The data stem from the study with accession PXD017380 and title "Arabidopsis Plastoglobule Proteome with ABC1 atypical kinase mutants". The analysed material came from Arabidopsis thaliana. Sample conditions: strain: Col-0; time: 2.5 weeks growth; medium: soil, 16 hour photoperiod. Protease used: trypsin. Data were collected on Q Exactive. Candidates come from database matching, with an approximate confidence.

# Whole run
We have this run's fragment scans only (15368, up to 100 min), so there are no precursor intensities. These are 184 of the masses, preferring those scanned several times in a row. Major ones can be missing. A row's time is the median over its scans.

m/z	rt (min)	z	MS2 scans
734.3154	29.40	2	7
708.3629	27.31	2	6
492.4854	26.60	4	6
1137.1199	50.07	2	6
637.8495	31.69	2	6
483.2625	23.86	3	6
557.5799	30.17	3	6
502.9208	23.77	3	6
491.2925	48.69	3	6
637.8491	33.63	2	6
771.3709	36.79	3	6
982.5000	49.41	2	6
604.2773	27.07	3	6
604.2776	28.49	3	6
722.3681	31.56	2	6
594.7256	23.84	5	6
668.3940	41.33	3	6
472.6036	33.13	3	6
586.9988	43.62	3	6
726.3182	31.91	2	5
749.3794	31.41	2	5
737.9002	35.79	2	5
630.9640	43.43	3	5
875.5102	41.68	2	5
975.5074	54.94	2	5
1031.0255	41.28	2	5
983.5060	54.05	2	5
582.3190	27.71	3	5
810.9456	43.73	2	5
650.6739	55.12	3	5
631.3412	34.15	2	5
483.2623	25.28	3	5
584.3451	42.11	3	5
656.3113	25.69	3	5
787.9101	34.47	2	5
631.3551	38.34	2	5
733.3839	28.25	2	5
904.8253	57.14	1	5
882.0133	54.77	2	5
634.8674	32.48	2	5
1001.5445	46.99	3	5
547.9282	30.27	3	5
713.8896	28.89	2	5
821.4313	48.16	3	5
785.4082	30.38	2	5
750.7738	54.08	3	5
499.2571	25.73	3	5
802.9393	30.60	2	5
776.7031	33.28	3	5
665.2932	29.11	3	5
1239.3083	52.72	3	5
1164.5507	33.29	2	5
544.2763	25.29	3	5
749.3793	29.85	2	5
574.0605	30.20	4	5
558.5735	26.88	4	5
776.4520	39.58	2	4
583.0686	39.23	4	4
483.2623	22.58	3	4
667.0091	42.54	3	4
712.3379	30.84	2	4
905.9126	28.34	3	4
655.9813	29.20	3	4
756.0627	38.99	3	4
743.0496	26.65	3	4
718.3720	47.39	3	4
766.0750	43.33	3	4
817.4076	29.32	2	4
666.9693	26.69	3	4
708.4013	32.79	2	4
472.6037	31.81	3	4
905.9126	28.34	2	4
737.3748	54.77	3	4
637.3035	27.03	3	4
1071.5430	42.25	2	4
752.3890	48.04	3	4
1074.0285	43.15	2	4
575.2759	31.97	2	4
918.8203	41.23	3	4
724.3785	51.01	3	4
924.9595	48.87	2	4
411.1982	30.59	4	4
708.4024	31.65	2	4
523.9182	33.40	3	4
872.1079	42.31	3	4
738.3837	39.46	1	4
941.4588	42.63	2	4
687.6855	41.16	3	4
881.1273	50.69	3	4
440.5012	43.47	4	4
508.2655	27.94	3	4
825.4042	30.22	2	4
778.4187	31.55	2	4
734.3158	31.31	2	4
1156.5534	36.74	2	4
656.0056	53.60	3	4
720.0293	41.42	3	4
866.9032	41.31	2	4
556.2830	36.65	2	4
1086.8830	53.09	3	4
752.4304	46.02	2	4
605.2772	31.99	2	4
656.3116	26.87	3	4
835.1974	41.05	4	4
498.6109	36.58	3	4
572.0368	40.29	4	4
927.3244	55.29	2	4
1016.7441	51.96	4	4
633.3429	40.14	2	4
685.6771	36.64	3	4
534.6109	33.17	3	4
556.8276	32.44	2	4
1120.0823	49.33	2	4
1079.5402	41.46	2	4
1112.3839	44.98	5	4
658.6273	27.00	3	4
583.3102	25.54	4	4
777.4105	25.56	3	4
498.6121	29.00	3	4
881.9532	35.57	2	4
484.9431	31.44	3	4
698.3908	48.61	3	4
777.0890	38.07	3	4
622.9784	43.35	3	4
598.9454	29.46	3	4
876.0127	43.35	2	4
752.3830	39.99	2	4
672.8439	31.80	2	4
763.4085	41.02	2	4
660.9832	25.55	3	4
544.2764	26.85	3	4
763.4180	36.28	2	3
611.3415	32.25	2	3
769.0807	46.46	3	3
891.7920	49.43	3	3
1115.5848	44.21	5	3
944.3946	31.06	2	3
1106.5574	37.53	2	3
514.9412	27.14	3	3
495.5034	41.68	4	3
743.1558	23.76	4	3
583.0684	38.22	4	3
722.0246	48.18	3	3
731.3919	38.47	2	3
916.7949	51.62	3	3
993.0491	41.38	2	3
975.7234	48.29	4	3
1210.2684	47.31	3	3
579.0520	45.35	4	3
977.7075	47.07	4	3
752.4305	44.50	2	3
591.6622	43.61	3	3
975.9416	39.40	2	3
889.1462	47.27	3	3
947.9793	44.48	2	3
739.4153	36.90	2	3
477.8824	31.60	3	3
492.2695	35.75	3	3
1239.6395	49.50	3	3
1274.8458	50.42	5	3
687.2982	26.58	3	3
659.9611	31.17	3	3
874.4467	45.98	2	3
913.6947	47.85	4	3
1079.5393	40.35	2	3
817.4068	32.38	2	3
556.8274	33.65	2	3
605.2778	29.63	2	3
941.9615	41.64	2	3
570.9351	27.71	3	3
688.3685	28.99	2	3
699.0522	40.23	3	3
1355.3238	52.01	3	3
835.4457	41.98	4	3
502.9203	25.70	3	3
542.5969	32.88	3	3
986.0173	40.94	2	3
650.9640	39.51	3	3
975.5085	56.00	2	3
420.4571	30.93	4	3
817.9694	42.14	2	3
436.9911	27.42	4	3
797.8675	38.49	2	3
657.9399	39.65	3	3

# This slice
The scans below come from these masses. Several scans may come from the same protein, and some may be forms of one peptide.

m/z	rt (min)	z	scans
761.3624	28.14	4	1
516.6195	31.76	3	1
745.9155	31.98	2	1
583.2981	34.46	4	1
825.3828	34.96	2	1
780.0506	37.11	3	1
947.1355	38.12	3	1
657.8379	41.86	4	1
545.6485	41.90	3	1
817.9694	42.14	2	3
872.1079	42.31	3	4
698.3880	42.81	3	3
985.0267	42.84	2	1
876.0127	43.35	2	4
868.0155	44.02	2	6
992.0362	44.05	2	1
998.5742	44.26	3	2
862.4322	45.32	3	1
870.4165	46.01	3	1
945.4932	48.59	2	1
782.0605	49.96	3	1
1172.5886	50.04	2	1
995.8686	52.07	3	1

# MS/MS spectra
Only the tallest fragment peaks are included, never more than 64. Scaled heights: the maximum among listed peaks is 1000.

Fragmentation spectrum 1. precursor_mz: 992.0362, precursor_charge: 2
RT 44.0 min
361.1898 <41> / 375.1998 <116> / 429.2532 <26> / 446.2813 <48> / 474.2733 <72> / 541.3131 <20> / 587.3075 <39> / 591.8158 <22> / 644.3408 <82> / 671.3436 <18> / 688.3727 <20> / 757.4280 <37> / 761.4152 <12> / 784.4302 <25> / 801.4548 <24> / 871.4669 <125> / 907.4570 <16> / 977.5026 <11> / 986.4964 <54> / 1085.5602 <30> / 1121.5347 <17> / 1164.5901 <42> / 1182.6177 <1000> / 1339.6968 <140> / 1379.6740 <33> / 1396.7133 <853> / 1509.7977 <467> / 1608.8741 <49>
Peak labels: 587.31 -> y5, 644.34 -> y6, 757.43 -> y7, 871.47 -> y8, 986.50 -> y9, 1339.70 -> y12, 1396.71 -> y13, 1509.80 -> y14, 1608.87 -> y15, 375.20 -> b3, 474.27 -> b4, 1379.67 -> y13-17, 446.28 -> a4, 361.19 -> FNV internal
Shortlist: {"IFNVLGE[+14.0157]PIDNLGPVDTR": "fairly high, 85%"}

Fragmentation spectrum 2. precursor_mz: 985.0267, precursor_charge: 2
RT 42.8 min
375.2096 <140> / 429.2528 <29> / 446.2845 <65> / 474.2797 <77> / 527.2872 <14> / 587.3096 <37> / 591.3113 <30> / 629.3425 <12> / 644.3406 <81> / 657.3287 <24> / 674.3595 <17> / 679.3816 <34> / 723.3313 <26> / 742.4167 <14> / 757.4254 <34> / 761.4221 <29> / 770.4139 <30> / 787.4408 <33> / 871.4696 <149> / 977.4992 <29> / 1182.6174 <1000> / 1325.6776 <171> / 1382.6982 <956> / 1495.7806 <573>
Compared with scan 1, the neutral mass is about 14.02 Da lighter. The peaks in common include that scan's b3, b4, y6, y7 and y8. Shifted by that mass: scan 1's y12 to 1325.68, y13 to 1382.70, y14 to 1495.78.
Peak labels: 644.34 -> y6, 757.43 -> y7, 871.47 -> y8, 1325.68 -> y12, 1382.70 -> y13, 1495.78 -> y14, 375.21 -> b3, 474.28 -> b4
Shortlist: {"IFNVLGEPIDNLGPVDTR": "fairly high, 90%"}

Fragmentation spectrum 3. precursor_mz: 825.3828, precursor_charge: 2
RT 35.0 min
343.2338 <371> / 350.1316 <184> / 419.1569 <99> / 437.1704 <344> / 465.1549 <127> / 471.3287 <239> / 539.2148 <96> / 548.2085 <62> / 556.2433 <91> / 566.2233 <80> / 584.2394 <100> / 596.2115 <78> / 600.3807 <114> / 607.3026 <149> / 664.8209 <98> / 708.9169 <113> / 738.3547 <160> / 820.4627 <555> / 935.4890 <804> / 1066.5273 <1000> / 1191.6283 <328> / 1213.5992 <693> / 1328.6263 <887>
Peak labels: 343.23 -> y3, 471.33 -> y4, 600.38 -> y5, 820.46 -> y7, 935.49 -> y8, 1066.53 -> y9, 1213.60 -> y10, 607.30 -> y10^2+, 1328.63 -> y11, 664.82 -> y11^2+, 738.35 -> y12^2+, 437.17 -> b4, 584.24 -> b5, 419.16 -> b4-18, 566.22 -> b5-18, 556.24 -> a5
Shortlist: {"SSFDFMDGYEKPVK": "high, 99%"}

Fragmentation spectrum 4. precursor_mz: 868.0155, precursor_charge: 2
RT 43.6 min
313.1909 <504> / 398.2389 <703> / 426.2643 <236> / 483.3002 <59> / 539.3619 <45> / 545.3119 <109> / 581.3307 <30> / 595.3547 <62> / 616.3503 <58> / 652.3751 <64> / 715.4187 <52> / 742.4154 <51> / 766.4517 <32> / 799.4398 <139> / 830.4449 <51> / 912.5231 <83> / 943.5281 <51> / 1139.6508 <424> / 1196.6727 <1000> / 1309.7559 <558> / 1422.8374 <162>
Peak labels: 398.24 -> y4, 545.31 -> y5, 616.35 -> y6, 715.42 -> y7, 830.44 -> y8, 943.53 -> y9, 1139.65 -> y11, 1196.67 -> y12, 1309.76 -> y13, 1422.84 -> y14, 313.19 -> b3, 539.36 -> b5
Shortlist: {"IAQIIGPVLDVAFPPGK": "high, 99%"}

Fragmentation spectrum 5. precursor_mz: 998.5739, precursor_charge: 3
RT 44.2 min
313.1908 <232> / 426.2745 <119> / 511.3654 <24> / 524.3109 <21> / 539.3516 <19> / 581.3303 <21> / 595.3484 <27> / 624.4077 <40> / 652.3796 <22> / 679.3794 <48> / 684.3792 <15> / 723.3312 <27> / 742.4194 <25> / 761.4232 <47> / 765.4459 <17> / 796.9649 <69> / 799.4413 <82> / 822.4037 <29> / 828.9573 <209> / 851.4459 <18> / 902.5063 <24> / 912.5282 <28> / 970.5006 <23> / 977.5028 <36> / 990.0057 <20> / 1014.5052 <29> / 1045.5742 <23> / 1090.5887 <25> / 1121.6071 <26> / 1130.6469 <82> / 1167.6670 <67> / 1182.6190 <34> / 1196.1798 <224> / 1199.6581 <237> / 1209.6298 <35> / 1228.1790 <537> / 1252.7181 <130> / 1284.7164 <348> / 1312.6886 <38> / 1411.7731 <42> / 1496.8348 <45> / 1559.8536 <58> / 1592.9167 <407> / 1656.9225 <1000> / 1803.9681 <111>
Relative to scan 4, this peptide measures about 1258.68 Da heavier. The peaks in common include scan 4's b3 and b5. Moved by the same mass: scan 4's y4 to 1656.92 (y15 here), y5 to 1803.97 (y16 here).
Peak labels: 1130.65 -> y10, 1559.85 -> y14, 1656.92 -> y15, 828.96 -> y15^2+, 1803.97 -> y16, 902.51 -> y16^2+, 1199.66 -> y22^2+, 1228.18 -> y23^2+, 1284.72 -> y24^2+, 313.19 -> b3, 426.27 -> b4, 539.35 -> b5, 1592.92 -> y15-64, 796.96 -> y15-64^2+, 1167.67 -> y22-64^2+, 1196.18 -> y23-64^2+, 1252.72 -> y24-64^2+, 524.31 -> PVLDV internal
Shortlist: {"IAQIIGPVLDVAFPPGKM[+15.9949]PNIYNALVVK": "fairly high, 90%"}

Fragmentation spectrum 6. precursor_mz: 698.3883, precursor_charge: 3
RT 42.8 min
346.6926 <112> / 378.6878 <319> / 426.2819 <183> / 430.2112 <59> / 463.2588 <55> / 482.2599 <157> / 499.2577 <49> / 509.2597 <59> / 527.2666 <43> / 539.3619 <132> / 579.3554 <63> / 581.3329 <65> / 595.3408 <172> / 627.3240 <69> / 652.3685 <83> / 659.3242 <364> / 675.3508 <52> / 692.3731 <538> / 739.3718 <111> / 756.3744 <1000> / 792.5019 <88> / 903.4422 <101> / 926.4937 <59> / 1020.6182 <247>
Compared with scan 5, this peptide measures about 900.56 Da lighter. Recurring here: that scan's b5. Moved by the same mass, divided by the ion's charge: scan 5's y15 to 756.37 (y7 here), y15^2+ to 378.69 (y7^2+ here).
Peak labels: 659.32 -> y6, 756.37 -> y7, 378.69 -> y7^2+, 903.44 -> y8, 539.36 -> b5, 792.50 -> b8, 1020.62 -> b10, 579.36 -> b6-17, 692.37 -> precursor-18^3+, 430.21 -> P[+15.9949]GKM internal, 527.27 -> PP[+15.9949]GKM internal
Shortlist: {"IAQIIGPVLDVAFPP[+15.9949]GKMPN": "low, 50%", "IAQIIGPVLDVAFPPGKM[+15.9949]PN": "very low, 35%"}
The site of the modification is ambiguous.

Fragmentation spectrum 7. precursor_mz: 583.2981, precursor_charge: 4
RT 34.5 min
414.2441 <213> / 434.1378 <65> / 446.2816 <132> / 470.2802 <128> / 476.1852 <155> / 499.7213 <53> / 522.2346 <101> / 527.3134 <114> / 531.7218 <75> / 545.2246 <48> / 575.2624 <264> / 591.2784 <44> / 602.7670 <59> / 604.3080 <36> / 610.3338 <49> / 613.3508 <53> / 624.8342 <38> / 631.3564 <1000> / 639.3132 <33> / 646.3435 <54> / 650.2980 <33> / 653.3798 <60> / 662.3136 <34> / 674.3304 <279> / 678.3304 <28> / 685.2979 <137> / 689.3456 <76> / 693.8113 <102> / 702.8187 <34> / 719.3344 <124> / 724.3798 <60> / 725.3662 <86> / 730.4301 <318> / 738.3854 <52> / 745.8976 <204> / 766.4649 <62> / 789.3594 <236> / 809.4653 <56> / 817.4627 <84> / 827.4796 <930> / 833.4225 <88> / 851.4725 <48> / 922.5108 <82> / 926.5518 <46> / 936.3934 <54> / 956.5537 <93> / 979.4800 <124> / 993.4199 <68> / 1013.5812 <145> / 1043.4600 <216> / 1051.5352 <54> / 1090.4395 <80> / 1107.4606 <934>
Peak labels: 446.28 -> y4, 631.36 -> y7, 730.43 -> y8, 827.48 -> y9, 414.24 -> y9^2+, 926.55 -> y10, 1013.58 -> y11, 575.26 -> b5, 674.33 -> b6, 789.36 -> b7, 936.39 -> b8, 993.42 -> b9, 1107.46 -> b10, 602.77 -> b11^2+, 702.82 -> b13^2+, 613.35 -> y7-18, 809.47 -> y9-18, 610.33 -> b6-64, 725.37 -> b7-64, 1043.46 -> b10-64, 1090.44 -> b10-17, 545.22 -> b10-18^2+, 650.30 -> b12-18^2+, 693.81 -> b13-18^2+, 434.14 -> DM[+15.9949]GN internal
Shortlist: {"RGM[+15.9949]DVVDM[+15.9949]GNPLSVPVGGATLGR": "high, 99%"}

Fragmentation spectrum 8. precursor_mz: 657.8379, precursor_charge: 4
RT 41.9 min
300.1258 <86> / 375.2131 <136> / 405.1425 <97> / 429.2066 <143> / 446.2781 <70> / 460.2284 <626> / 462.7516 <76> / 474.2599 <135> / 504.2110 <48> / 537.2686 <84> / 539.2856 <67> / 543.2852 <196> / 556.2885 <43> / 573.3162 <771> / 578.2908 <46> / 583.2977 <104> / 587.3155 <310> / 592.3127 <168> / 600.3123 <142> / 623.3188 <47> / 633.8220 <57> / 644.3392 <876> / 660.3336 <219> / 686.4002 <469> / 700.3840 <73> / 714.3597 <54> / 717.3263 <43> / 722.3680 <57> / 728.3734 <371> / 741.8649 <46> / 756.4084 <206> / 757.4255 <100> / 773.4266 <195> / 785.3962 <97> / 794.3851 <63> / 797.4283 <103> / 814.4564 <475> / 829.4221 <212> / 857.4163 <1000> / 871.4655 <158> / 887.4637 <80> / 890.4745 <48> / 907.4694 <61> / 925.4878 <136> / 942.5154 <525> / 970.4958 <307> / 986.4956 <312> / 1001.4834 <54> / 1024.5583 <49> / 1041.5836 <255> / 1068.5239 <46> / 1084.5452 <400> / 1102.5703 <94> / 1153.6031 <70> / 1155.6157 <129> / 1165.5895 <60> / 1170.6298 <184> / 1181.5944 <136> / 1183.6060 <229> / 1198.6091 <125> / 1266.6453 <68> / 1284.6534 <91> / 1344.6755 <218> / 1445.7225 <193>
Peak labels: 460.23 -> y4, 573.32 -> y5, 686.40 -> y6, 814.46 -> y7, 942.52 -> y8, 1041.58 -> y9, 1170.63 -> y10, 1344.68 -> y11, 1445.72 -> y12, 543.29 -> b5, 600.31 -> b6, 728.37 -> b7, 857.42 -> b8, 429.21 -> b8^2+, 970.50 -> b9, 1084.55 -> b10, 1183.61 -> b11, 592.31 -> b11^2+, 1284.65 -> b12, 794.39 -> b14^2+, 556.29 -> y5-17, 797.43 -> y7-17, 925.49 -> y8-17, 1024.56 -> y9-17, 1153.60 -> y10-17, 714.36 -> y12-18^2+, 1165.59 -> b11-18, 583.30 -> b11-18^2+, 1266.65 -> b12-18, 633.82 -> b12-18^2+, 829.42 -> a8, 1155.62 -> a11, 405.14 -> TC[+71.0371]E internal, 504.21 -> VTC[+71.0371]E internal
Shortlist: {"GRDTLGQEINVTC[+71.0371]EVQQLLGNNR": "fairly high, 90%"}

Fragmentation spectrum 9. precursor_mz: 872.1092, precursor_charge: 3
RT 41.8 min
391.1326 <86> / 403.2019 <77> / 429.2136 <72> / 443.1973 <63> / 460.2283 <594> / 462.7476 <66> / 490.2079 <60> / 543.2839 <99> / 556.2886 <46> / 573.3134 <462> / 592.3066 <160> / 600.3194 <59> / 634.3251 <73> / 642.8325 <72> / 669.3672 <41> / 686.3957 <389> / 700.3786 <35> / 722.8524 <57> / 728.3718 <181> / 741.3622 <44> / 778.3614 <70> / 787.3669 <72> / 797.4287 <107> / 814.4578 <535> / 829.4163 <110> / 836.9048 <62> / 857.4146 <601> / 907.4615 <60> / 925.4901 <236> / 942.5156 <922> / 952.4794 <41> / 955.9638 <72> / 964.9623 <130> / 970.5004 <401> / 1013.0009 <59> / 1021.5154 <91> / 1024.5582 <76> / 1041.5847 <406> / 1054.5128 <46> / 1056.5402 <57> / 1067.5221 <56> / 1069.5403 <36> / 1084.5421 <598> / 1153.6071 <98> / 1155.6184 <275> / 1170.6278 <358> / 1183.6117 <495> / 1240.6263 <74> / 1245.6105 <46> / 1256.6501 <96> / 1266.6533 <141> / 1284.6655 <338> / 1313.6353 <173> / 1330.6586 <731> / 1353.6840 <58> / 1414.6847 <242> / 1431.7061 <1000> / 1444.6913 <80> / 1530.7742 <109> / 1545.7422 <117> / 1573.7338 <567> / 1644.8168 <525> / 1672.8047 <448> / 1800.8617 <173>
Compared with scan 8, the neutral mass is about 14.02 Da lighter. Recurring here: that scan's b12, y4, y5, y6, y7, y8, y9 and y10. Moved by the same mass, divided by the ion's charge: scan 8's b14^2+ to 787.37, y11 to 1330.66, y12 to 1431.71.
Peak labels: 403.20 -> y3, 460.23 -> y4, 573.31 -> y5, 686.40 -> y6, 814.46 -> y7, 942.52 -> y8, 1041.58 -> y9, 1170.63 -> y10, 1330.66 -> y11, 1431.71 -> y12, 1530.77 -> y13, 1644.82 -> y14, 728.37 -> b7, 857.41 -> b8, 429.21 -> b8^2+, 970.50 -> b9, 1084.54 -> b10, 1183.61 -> b11, 592.31 -> b11^2+, 1284.67 -> b12, 642.83 -> b12^2+, 1444.69 -> b13, 722.85 -> b13^2+, 1573.73 -> b14, 787.37 -> b14^2+, 1672.80 -> b15, 836.90 -> b15^2+, 1800.86 -> b16, 964.96 -> b17^2+, 1021.52 -> b18^2+, 443.20 -> y4-17, 556.29 -> y5-17, 669.37 -> y6-17, 797.43 -> y7-17, 925.49 -> y8-17, 1024.56 -> y9-17, 1153.61 -> y10-17, 1313.64 -> y11-17, 1414.68 -> y12-17, 1067.52 -> b10-17, 1266.65 -> b12-18, 634.33 -> b12-17^2+, 778.36 -> b14-18^2+, 955.96 -> b17-18^2+, 1013.00 -> b18-17^2+, 1069.54 -> b19-17^2+, 700.38 -> a7, 829.42 -> a8, 1155.62 -> a11, 1545.74 -> a14, 391.13 -> TC[+57.0215]E internal
Shortlist: {"GRDTLGQEINVTC[+57.0215]EVQQLLGNNR": "high, 99%"}

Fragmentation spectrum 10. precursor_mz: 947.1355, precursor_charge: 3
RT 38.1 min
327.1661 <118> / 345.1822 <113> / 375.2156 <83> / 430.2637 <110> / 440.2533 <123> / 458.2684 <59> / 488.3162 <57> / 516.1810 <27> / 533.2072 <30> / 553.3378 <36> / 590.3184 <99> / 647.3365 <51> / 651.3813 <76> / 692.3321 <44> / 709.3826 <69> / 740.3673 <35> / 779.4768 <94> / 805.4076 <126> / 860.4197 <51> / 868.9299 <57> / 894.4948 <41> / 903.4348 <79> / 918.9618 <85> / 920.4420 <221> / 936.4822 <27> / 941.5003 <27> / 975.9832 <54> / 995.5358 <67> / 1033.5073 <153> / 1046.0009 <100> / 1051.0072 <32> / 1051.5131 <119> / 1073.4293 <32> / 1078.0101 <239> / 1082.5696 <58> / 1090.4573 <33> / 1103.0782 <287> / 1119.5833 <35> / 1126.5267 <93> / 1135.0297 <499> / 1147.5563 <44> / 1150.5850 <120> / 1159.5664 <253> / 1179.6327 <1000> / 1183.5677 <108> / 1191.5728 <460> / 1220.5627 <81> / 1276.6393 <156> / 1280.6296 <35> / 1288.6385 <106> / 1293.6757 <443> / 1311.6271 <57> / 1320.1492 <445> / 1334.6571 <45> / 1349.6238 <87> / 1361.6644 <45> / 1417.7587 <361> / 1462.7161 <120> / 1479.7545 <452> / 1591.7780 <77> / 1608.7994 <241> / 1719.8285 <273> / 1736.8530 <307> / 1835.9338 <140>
Peak labels: 488.32 -> y4, 651.38 -> y5, 779.48 -> y6, 894.49 -> y7, 995.54 -> y8, 1082.57 -> y9, 1179.63 -> y10, 590.32 -> y10^2+, 1293.68 -> y11, 647.34 -> y11^2+, 1479.75 -> y12, 740.37 -> y12^2+, 1608.80 -> y13, 1736.85 -> y14, 868.93 -> y14^2+, 1835.93 -> y15, 975.98 -> y16^2+, 1078.01 -> y18^2+, 1135.03 -> y19^2+, 1191.57 -> y20^2+, 1276.64 -> y22^2+, 1320.15 -> y23^2+, 345.18 -> b4, 458.27 -> b5, 1462.72 -> y12-17, 1591.78 -> y13-17, 1719.83 -> y14-17, 860.42 -> y14-17^2+, 1126.53 -> y19-17^2+, 1311.63 -> y23-17^2+, 327.17 -> b4-18, 440.25 -> b5-18, 553.34 -> b6-18, 692.33 -> PSTDKY internal
Shortlist: {"TVSGIINGM[+15.9949]DVQEWNPSTDKYIDIK": "high, 99%"}

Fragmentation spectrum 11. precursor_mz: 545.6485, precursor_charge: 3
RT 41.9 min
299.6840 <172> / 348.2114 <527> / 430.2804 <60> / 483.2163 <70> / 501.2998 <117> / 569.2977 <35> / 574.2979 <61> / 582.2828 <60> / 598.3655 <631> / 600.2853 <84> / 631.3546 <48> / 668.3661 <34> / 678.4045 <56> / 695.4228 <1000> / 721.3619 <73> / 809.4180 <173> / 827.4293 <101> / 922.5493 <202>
Peak labels: 430.28 -> y4, 598.37 -> y6, 299.68 -> y6^2+, 695.42 -> y7, 348.21 -> y7^2+, 922.55 -> y10, 827.43 -> b10, 678.40 -> y7-17, 483.22 -> b6-18, 582.28 -> b7-18, 809.42 -> b10-18
Shortlist: {"TGGLGDVLGGLPPALAAR": "fairly high, 90%"}

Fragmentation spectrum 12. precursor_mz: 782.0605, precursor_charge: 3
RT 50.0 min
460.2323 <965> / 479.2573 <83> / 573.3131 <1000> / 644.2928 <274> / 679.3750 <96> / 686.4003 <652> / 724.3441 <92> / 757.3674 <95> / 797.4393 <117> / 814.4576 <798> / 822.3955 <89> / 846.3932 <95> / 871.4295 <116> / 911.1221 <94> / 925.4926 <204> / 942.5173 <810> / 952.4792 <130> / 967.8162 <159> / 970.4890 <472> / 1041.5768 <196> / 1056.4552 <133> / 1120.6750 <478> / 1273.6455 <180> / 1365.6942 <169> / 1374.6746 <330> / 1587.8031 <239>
Against scan 9, the neutral mass is about 270.15 Da lighter. The peaks in common include scan 9's y4, y5, y6, y7, y8 and y9. Shifted by that mass: scan 9's y14 to 1374.67 (y12 here).
Peak labels: 460.23 -> y4, 573.31 -> y5, 686.40 -> y6, 814.46 -> y7, 942.52 -> y8, 1041.58 -> y9, 1273.65 -> y11, 1374.67 -> y12, 1587.80 -> y14, 644.29 -> b6, 757.37 -> b7, 871.43 -> b8, 970.49 -> b9, 797.44 -> y7-17, 925.49 -> y8-17, 952.48 -> b9-18
Shortlist: {"DTLGQEINVTCEVQQLLGNNR": "high, 99%"}

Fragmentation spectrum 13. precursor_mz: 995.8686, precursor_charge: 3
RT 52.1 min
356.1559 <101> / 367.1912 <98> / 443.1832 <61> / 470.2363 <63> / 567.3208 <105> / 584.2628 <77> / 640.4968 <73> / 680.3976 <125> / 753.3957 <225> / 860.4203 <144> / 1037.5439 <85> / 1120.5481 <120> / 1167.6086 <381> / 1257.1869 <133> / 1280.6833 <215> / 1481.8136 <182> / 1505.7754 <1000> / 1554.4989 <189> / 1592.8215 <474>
Peak labels: 367.19 -> y3, 567.32 -> y5, 680.40 -> y6, 1037.54 -> y9, 1505.78 -> y13, 753.40 -> y13^2+, 1592.82 -> y14, 860.42 -> b9, 1167.61 -> b12, 1280.68 -> b13
Shortlist: {"VAGDGILM[+15.9949]SPPLIISPEEIDELISIYGK": "fairly high, 90%"}

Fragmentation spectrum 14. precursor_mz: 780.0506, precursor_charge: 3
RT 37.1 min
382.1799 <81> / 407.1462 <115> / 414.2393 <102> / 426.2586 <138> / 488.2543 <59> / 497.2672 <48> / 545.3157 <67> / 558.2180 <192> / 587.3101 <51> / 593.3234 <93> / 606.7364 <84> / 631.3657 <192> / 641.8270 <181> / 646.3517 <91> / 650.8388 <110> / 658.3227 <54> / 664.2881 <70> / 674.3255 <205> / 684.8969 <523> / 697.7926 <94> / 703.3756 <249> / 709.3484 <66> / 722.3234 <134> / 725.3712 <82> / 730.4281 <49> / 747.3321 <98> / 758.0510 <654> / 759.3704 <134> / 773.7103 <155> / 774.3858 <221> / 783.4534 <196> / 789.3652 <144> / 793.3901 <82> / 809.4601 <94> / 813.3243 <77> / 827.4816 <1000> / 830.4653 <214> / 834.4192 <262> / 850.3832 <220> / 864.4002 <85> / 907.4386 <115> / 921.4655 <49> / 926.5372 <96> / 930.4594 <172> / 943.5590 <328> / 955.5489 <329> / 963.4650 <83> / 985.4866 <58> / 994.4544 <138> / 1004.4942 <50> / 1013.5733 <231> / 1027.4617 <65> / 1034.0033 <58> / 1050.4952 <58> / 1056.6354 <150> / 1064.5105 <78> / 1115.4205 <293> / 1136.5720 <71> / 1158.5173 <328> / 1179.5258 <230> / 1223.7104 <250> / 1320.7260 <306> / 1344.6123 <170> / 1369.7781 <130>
Peak labels: 730.43 -> y8, 827.48 -> y9, 414.24 -> y9^2+, 926.54 -> y10, 1013.57 -> y11, 1223.71 -> y13, 674.33 -> b6, 813.32 -> b7, 1115.42 -> b10, 558.22 -> b10^2+, 606.74 -> b11^2+, 809.46 -> y9-18, 1320.73 -> y14-17, 697.79 -> b13-18^2+, 747.33 -> b14-18^2+
Shortlist: {"RGM[+15.9949]DVVDMGNPLSVPVGGATLGR + an aluminium ion in place of three protons (+23.958 Da) (site open)": "very low, 35%"}

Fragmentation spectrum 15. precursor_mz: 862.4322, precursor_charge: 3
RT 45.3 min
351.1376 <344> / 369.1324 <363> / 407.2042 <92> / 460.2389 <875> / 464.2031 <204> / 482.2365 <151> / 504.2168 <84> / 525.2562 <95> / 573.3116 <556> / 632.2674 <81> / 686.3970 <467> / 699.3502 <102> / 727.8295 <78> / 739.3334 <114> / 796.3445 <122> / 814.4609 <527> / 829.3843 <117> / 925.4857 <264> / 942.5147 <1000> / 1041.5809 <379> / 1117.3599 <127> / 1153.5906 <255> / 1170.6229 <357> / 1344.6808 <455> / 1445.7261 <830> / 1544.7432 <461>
Peak labels: 573.31 -> y5, 686.40 -> y6, 814.46 -> y7, 942.51 -> y8, 1041.58 -> y9, 1170.62 -> y10, 925.49 -> y8-17, 1153.59 -> y10-17
Shortlist: {"GQDTIGQQINVTC[+57.0215]EVQQLLGNNR": "fairly high, 90%"}

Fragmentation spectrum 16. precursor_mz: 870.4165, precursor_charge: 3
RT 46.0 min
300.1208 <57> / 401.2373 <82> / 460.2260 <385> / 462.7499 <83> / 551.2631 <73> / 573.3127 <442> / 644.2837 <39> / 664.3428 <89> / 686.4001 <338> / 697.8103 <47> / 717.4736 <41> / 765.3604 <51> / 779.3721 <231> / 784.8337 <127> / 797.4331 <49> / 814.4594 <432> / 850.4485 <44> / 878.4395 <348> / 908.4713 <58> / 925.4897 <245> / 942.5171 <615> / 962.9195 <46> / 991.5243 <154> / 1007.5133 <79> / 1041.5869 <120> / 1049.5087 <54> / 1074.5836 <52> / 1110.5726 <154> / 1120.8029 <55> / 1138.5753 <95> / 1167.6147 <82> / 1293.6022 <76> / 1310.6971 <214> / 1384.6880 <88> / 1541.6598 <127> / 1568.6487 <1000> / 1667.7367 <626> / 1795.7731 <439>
Peak labels: 460.23 -> y4, 573.31 -> y5, 686.40 -> y6, 814.46 -> y7, 942.52 -> y8, 1041.59 -> y9, 1007.51 -> y17^2+, 1568.65 -> b14, 1667.74 -> b15, 1795.77 -> b16, 797.43 -> y7-17, 925.49 -> y8-17
Shortlist: {"GQDTIGQQINVTC[+57.0215]EVQQLLGNNR, carrying an aluminium ion in place of three protons (+23.958 Da) at an undetermined site": "low, 40%"}

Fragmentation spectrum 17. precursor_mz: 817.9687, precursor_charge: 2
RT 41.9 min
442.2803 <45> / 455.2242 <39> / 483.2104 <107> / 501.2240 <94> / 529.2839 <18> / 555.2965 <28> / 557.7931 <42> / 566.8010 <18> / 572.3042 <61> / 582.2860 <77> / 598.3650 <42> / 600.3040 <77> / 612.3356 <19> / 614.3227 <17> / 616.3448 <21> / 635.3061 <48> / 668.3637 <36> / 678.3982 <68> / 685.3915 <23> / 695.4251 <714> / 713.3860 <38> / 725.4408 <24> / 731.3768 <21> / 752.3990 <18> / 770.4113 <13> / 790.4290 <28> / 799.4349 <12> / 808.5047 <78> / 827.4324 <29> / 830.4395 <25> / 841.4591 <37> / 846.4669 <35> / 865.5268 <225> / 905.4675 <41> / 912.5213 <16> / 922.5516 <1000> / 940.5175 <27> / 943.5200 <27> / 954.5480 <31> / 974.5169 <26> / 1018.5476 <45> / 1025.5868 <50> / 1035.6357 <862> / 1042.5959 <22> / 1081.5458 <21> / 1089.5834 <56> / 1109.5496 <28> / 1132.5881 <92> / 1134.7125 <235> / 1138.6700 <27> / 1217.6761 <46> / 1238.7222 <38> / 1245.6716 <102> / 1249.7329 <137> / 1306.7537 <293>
The same neutral mass as scan 11, at another charge and at about the same time. The peaks in common include that scan's b10, y6, y7 and y10.
Peak labels: 598.37 -> y6, 695.43 -> y7, 808.50 -> y8, 865.53 -> y9, 922.55 -> y10, 1035.64 -> y11, 1134.71 -> y12, 1249.73 -> y13, 1306.75 -> y14, 501.22 -> b6, 600.30 -> b7, 713.39 -> b8, 770.41 -> b9, 827.43 -> b10, 940.52 -> b11, 678.40 -> y7-17, 582.29 -> b7-18, 752.40 -> b9-18, 572.30 -> a7, 685.39 -> a8, 799.43 -> a10, 912.52 -> a11
Shortlist: {"TGGLGDVLGGLPPALAAR": "high, 99%"}

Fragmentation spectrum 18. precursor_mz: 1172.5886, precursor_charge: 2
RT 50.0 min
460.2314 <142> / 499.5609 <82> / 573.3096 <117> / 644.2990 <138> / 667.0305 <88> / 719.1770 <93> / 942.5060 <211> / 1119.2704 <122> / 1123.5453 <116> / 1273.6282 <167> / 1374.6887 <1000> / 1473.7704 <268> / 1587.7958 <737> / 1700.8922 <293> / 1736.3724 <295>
The same neutral mass as scan 12, in a different charge state and at about the same time. The peaks in common include that scan's b6, y4, y5, y8, y11, y12 and y14.
Peak labels: 460.23 -> y4, 573.31 -> y5, 942.51 -> y8, 1273.63 -> y11, 1374.69 -> y12, 1473.77 -> y13, 1587.80 -> y14, 1700.89 -> y15, 644.30 -> b6
Shortlist: {"DTLGQEINVTCEVQQLLGNNR": "fairly high, 90%"}

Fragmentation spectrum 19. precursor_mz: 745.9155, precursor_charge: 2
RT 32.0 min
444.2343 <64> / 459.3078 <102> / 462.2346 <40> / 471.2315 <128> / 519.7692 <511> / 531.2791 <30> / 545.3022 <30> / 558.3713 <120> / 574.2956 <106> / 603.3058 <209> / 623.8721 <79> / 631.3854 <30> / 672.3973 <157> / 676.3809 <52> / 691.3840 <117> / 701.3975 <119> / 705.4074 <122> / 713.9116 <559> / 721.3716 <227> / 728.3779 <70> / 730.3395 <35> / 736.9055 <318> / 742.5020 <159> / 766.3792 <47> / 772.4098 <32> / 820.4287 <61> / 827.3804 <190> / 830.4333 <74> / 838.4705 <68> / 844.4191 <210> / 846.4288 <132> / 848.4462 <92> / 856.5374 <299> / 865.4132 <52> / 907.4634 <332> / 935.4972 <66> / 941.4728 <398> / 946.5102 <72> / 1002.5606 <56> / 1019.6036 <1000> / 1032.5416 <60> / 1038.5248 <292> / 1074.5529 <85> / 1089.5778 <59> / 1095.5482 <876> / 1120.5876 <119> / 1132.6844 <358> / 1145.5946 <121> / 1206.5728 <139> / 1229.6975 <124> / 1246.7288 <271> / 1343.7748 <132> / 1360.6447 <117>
Peak labels: 459.31 -> y4, 558.37 -> y5, 742.50 -> y7, 856.54 -> y8, 1019.60 -> y9, 1132.68 -> y10, 1246.73 -> y11, 623.87 -> y11^2+, 1343.77 -> y12, 672.40 -> y12^2+, 1002.56 -> y9-17, 1229.70 -> y11-17, 713.91 -> precursor-64^2+, 736.91 -> precursor-18^2+, 462.23 -> IYNA internal
Shortlist: {"M[+15.9949]PNIYNALVVKGR": "high, 99%"}

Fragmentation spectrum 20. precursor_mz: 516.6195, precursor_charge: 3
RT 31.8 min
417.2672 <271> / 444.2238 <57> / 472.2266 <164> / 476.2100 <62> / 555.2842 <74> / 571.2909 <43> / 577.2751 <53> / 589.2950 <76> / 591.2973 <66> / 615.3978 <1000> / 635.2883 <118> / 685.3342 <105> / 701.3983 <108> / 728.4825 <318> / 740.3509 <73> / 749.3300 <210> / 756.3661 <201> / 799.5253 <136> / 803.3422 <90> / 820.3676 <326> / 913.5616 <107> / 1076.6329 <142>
Peak labels: 417.27 -> y3, 615.40 -> y5, 728.48 -> y6, 799.53 -> y7, 913.56 -> y8, 1076.63 -> y9, 472.23 -> b4, 635.29 -> b5, 749.33 -> b6, 820.37 -> b7, 571.29 -> b5-64, 685.33 -> b6-64, 803.34 -> b7-17
Shortlist: {"M[+15.9949]PNIYNALVVK[+57.0215]GR": "very low, 35%"}

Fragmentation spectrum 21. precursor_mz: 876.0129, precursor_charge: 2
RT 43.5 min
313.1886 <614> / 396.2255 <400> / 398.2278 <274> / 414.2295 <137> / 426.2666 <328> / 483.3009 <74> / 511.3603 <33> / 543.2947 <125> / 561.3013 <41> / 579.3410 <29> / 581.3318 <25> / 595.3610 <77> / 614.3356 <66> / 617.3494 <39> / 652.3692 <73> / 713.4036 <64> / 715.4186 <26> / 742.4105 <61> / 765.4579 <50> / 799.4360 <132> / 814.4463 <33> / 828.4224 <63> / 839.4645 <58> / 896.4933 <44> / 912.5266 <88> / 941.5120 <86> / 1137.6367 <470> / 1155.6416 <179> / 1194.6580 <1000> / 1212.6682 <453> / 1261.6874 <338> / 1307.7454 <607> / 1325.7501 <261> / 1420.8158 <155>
Peak labels: 414.23 -> y4, 561.30 -> y5, 1155.64 -> y11, 1212.67 -> y12, 1325.75 -> y13, 313.19 -> b3, 426.27 -> b4, 396.23 -> y4-18, 828.42 -> y8-18, 941.51 -> y9-18, 1137.64 -> y11-18, 1194.66 -> y12-18, 1307.75 -> y13-18, 1420.82 -> y14-18, 579.34 -> b6-17
Shortlist: {"IAQIIGPVLDVAFPP[+15.9949]GK": "very low, 30%"}

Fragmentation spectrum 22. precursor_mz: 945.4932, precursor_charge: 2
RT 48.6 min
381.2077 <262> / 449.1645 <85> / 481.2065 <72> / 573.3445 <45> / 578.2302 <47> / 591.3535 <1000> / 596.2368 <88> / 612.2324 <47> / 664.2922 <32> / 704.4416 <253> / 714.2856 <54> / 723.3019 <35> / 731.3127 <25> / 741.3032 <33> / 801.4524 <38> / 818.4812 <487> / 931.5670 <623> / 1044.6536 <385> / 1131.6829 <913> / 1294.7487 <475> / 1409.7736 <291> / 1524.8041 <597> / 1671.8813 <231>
Peak labels: 591.35 -> y5, 704.44 -> y6, 818.48 -> y7, 931.57 -> y8, 1044.65 -> y9, 1131.68 -> y10, 1294.75 -> y11, 1409.77 -> y12, 1524.80 -> y13, 1671.88 -> y14, 481.21 -> b4, 596.24 -> b5, 573.34 -> y5-18, 801.45 -> y7-17, 578.23 -> b5-18
Shortlist: {"FAFDDYSLLNLPISFK": "high, 99%"}

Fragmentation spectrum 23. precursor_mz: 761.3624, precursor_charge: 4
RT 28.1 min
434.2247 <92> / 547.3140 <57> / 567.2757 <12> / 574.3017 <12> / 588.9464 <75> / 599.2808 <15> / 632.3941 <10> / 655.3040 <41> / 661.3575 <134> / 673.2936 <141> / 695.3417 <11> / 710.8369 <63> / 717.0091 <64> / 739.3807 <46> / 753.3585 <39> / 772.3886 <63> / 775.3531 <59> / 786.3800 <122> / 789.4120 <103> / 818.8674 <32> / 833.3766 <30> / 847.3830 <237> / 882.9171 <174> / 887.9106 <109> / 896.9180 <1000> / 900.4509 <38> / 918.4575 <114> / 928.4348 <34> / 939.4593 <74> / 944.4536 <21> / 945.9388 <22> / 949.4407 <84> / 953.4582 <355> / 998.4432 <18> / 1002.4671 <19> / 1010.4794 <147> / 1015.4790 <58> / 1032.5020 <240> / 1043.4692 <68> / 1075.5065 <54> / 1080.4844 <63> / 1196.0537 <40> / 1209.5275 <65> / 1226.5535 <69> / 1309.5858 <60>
Peak labels: no assignments
Shortlist: unassigned

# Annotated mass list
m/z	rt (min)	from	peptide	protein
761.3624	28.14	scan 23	unassigned	-
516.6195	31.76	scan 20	M[+15.9949]PNIYNALVVK[+57.0215]GR (only a guess)	atpB, if the peptide is right
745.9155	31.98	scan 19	M[+15.9949]PNIYNALVVKGR	atpB
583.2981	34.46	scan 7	RGM[+15.9949]DVVDM[+15.9949]GNPLSVPVGGATLGR	atpB
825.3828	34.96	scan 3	SSFDFMDGYEKPVK	GBSS1
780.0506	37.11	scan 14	RGM[+15.9949]DVVDMGNPLSVPVGGATLGR with an aluminium ion in place of three protons (+23.958 Da); the site is not settled (only a guess)	atpB, if the peptide is right
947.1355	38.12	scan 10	TVSGIINGM[+15.9949]DVQEWNPSTDKYIDIK	GBSS1
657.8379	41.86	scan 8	GRDTLGQEINVTC[+71.0371]EVQQLLGNNR	atpB
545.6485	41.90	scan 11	TGGLGDVLGGLPPALAAR	GBSS1
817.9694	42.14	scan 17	TGGLGDVLGGLPPALAAR	GBSS1
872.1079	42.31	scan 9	GRDTLGQEINVTC[+57.0215]EVQQLLGNNR	atpB
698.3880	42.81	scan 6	IAQIIGPVLDVAFPP[+15.9949]GKMPN (site uncertain)	atpB
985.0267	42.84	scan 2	IFNVLGEPIDNLGPVDTR	a variant or close relative of atpB
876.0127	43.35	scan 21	IAQIIGPVLDVAFPP[+15.9949]GK (only a guess)	atpB, if the peptide is right
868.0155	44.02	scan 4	IAQIIGPVLDVAFPPGK	atpB
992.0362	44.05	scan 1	IFNVLGE[+14.0157]PIDNLGPVDTR	a variant or close relative of atpB
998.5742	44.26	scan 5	IAQIIGPVLDVAFPPGKM[+15.9949]PNIYNALVVK	atpB
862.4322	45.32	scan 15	GQDTIGQQINVTC[+57.0215]EVQQLLGNNR	a variant or close relative of atpB
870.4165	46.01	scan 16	GQDTIGQQINVTC[+57.0215]EVQQLLGNNR plus an aluminium ion in place of three protons (+23.958 Da), site not determined (only a guess)	a variant or close relative of atpB, if the peptide is right
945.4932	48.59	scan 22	FAFDDYSLLNLPISFK	GBSS1
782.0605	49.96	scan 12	DTLGQEINVTCEVQQLLGNNR	atpB
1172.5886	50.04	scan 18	DTLGQEINVTCEVQQLLGNNR	atpB
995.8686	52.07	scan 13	VAGDGILM[+15.9949]SPPLIISPEEIDELISIYGK	POP2

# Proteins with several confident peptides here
- Scans 1, 2, 4, 5, 6, 7, 8, 9, 12, 15, 18 and 19: 9 peptides of ATP synthase subunit beta, chloroplastic (atpB, P19366) or of its close relatives. Scans 14, 16, 20 and 21 may belong here too.
- Scans 3, 10, 11, 17 and 22: 4 peptides of Granule-bound starch synthase 1, chloroplastic/amyloplastic (GBSS1, Q9MAQ0). These scans cover residues 99-116, 273-302 and 348-372 of its 610 residues.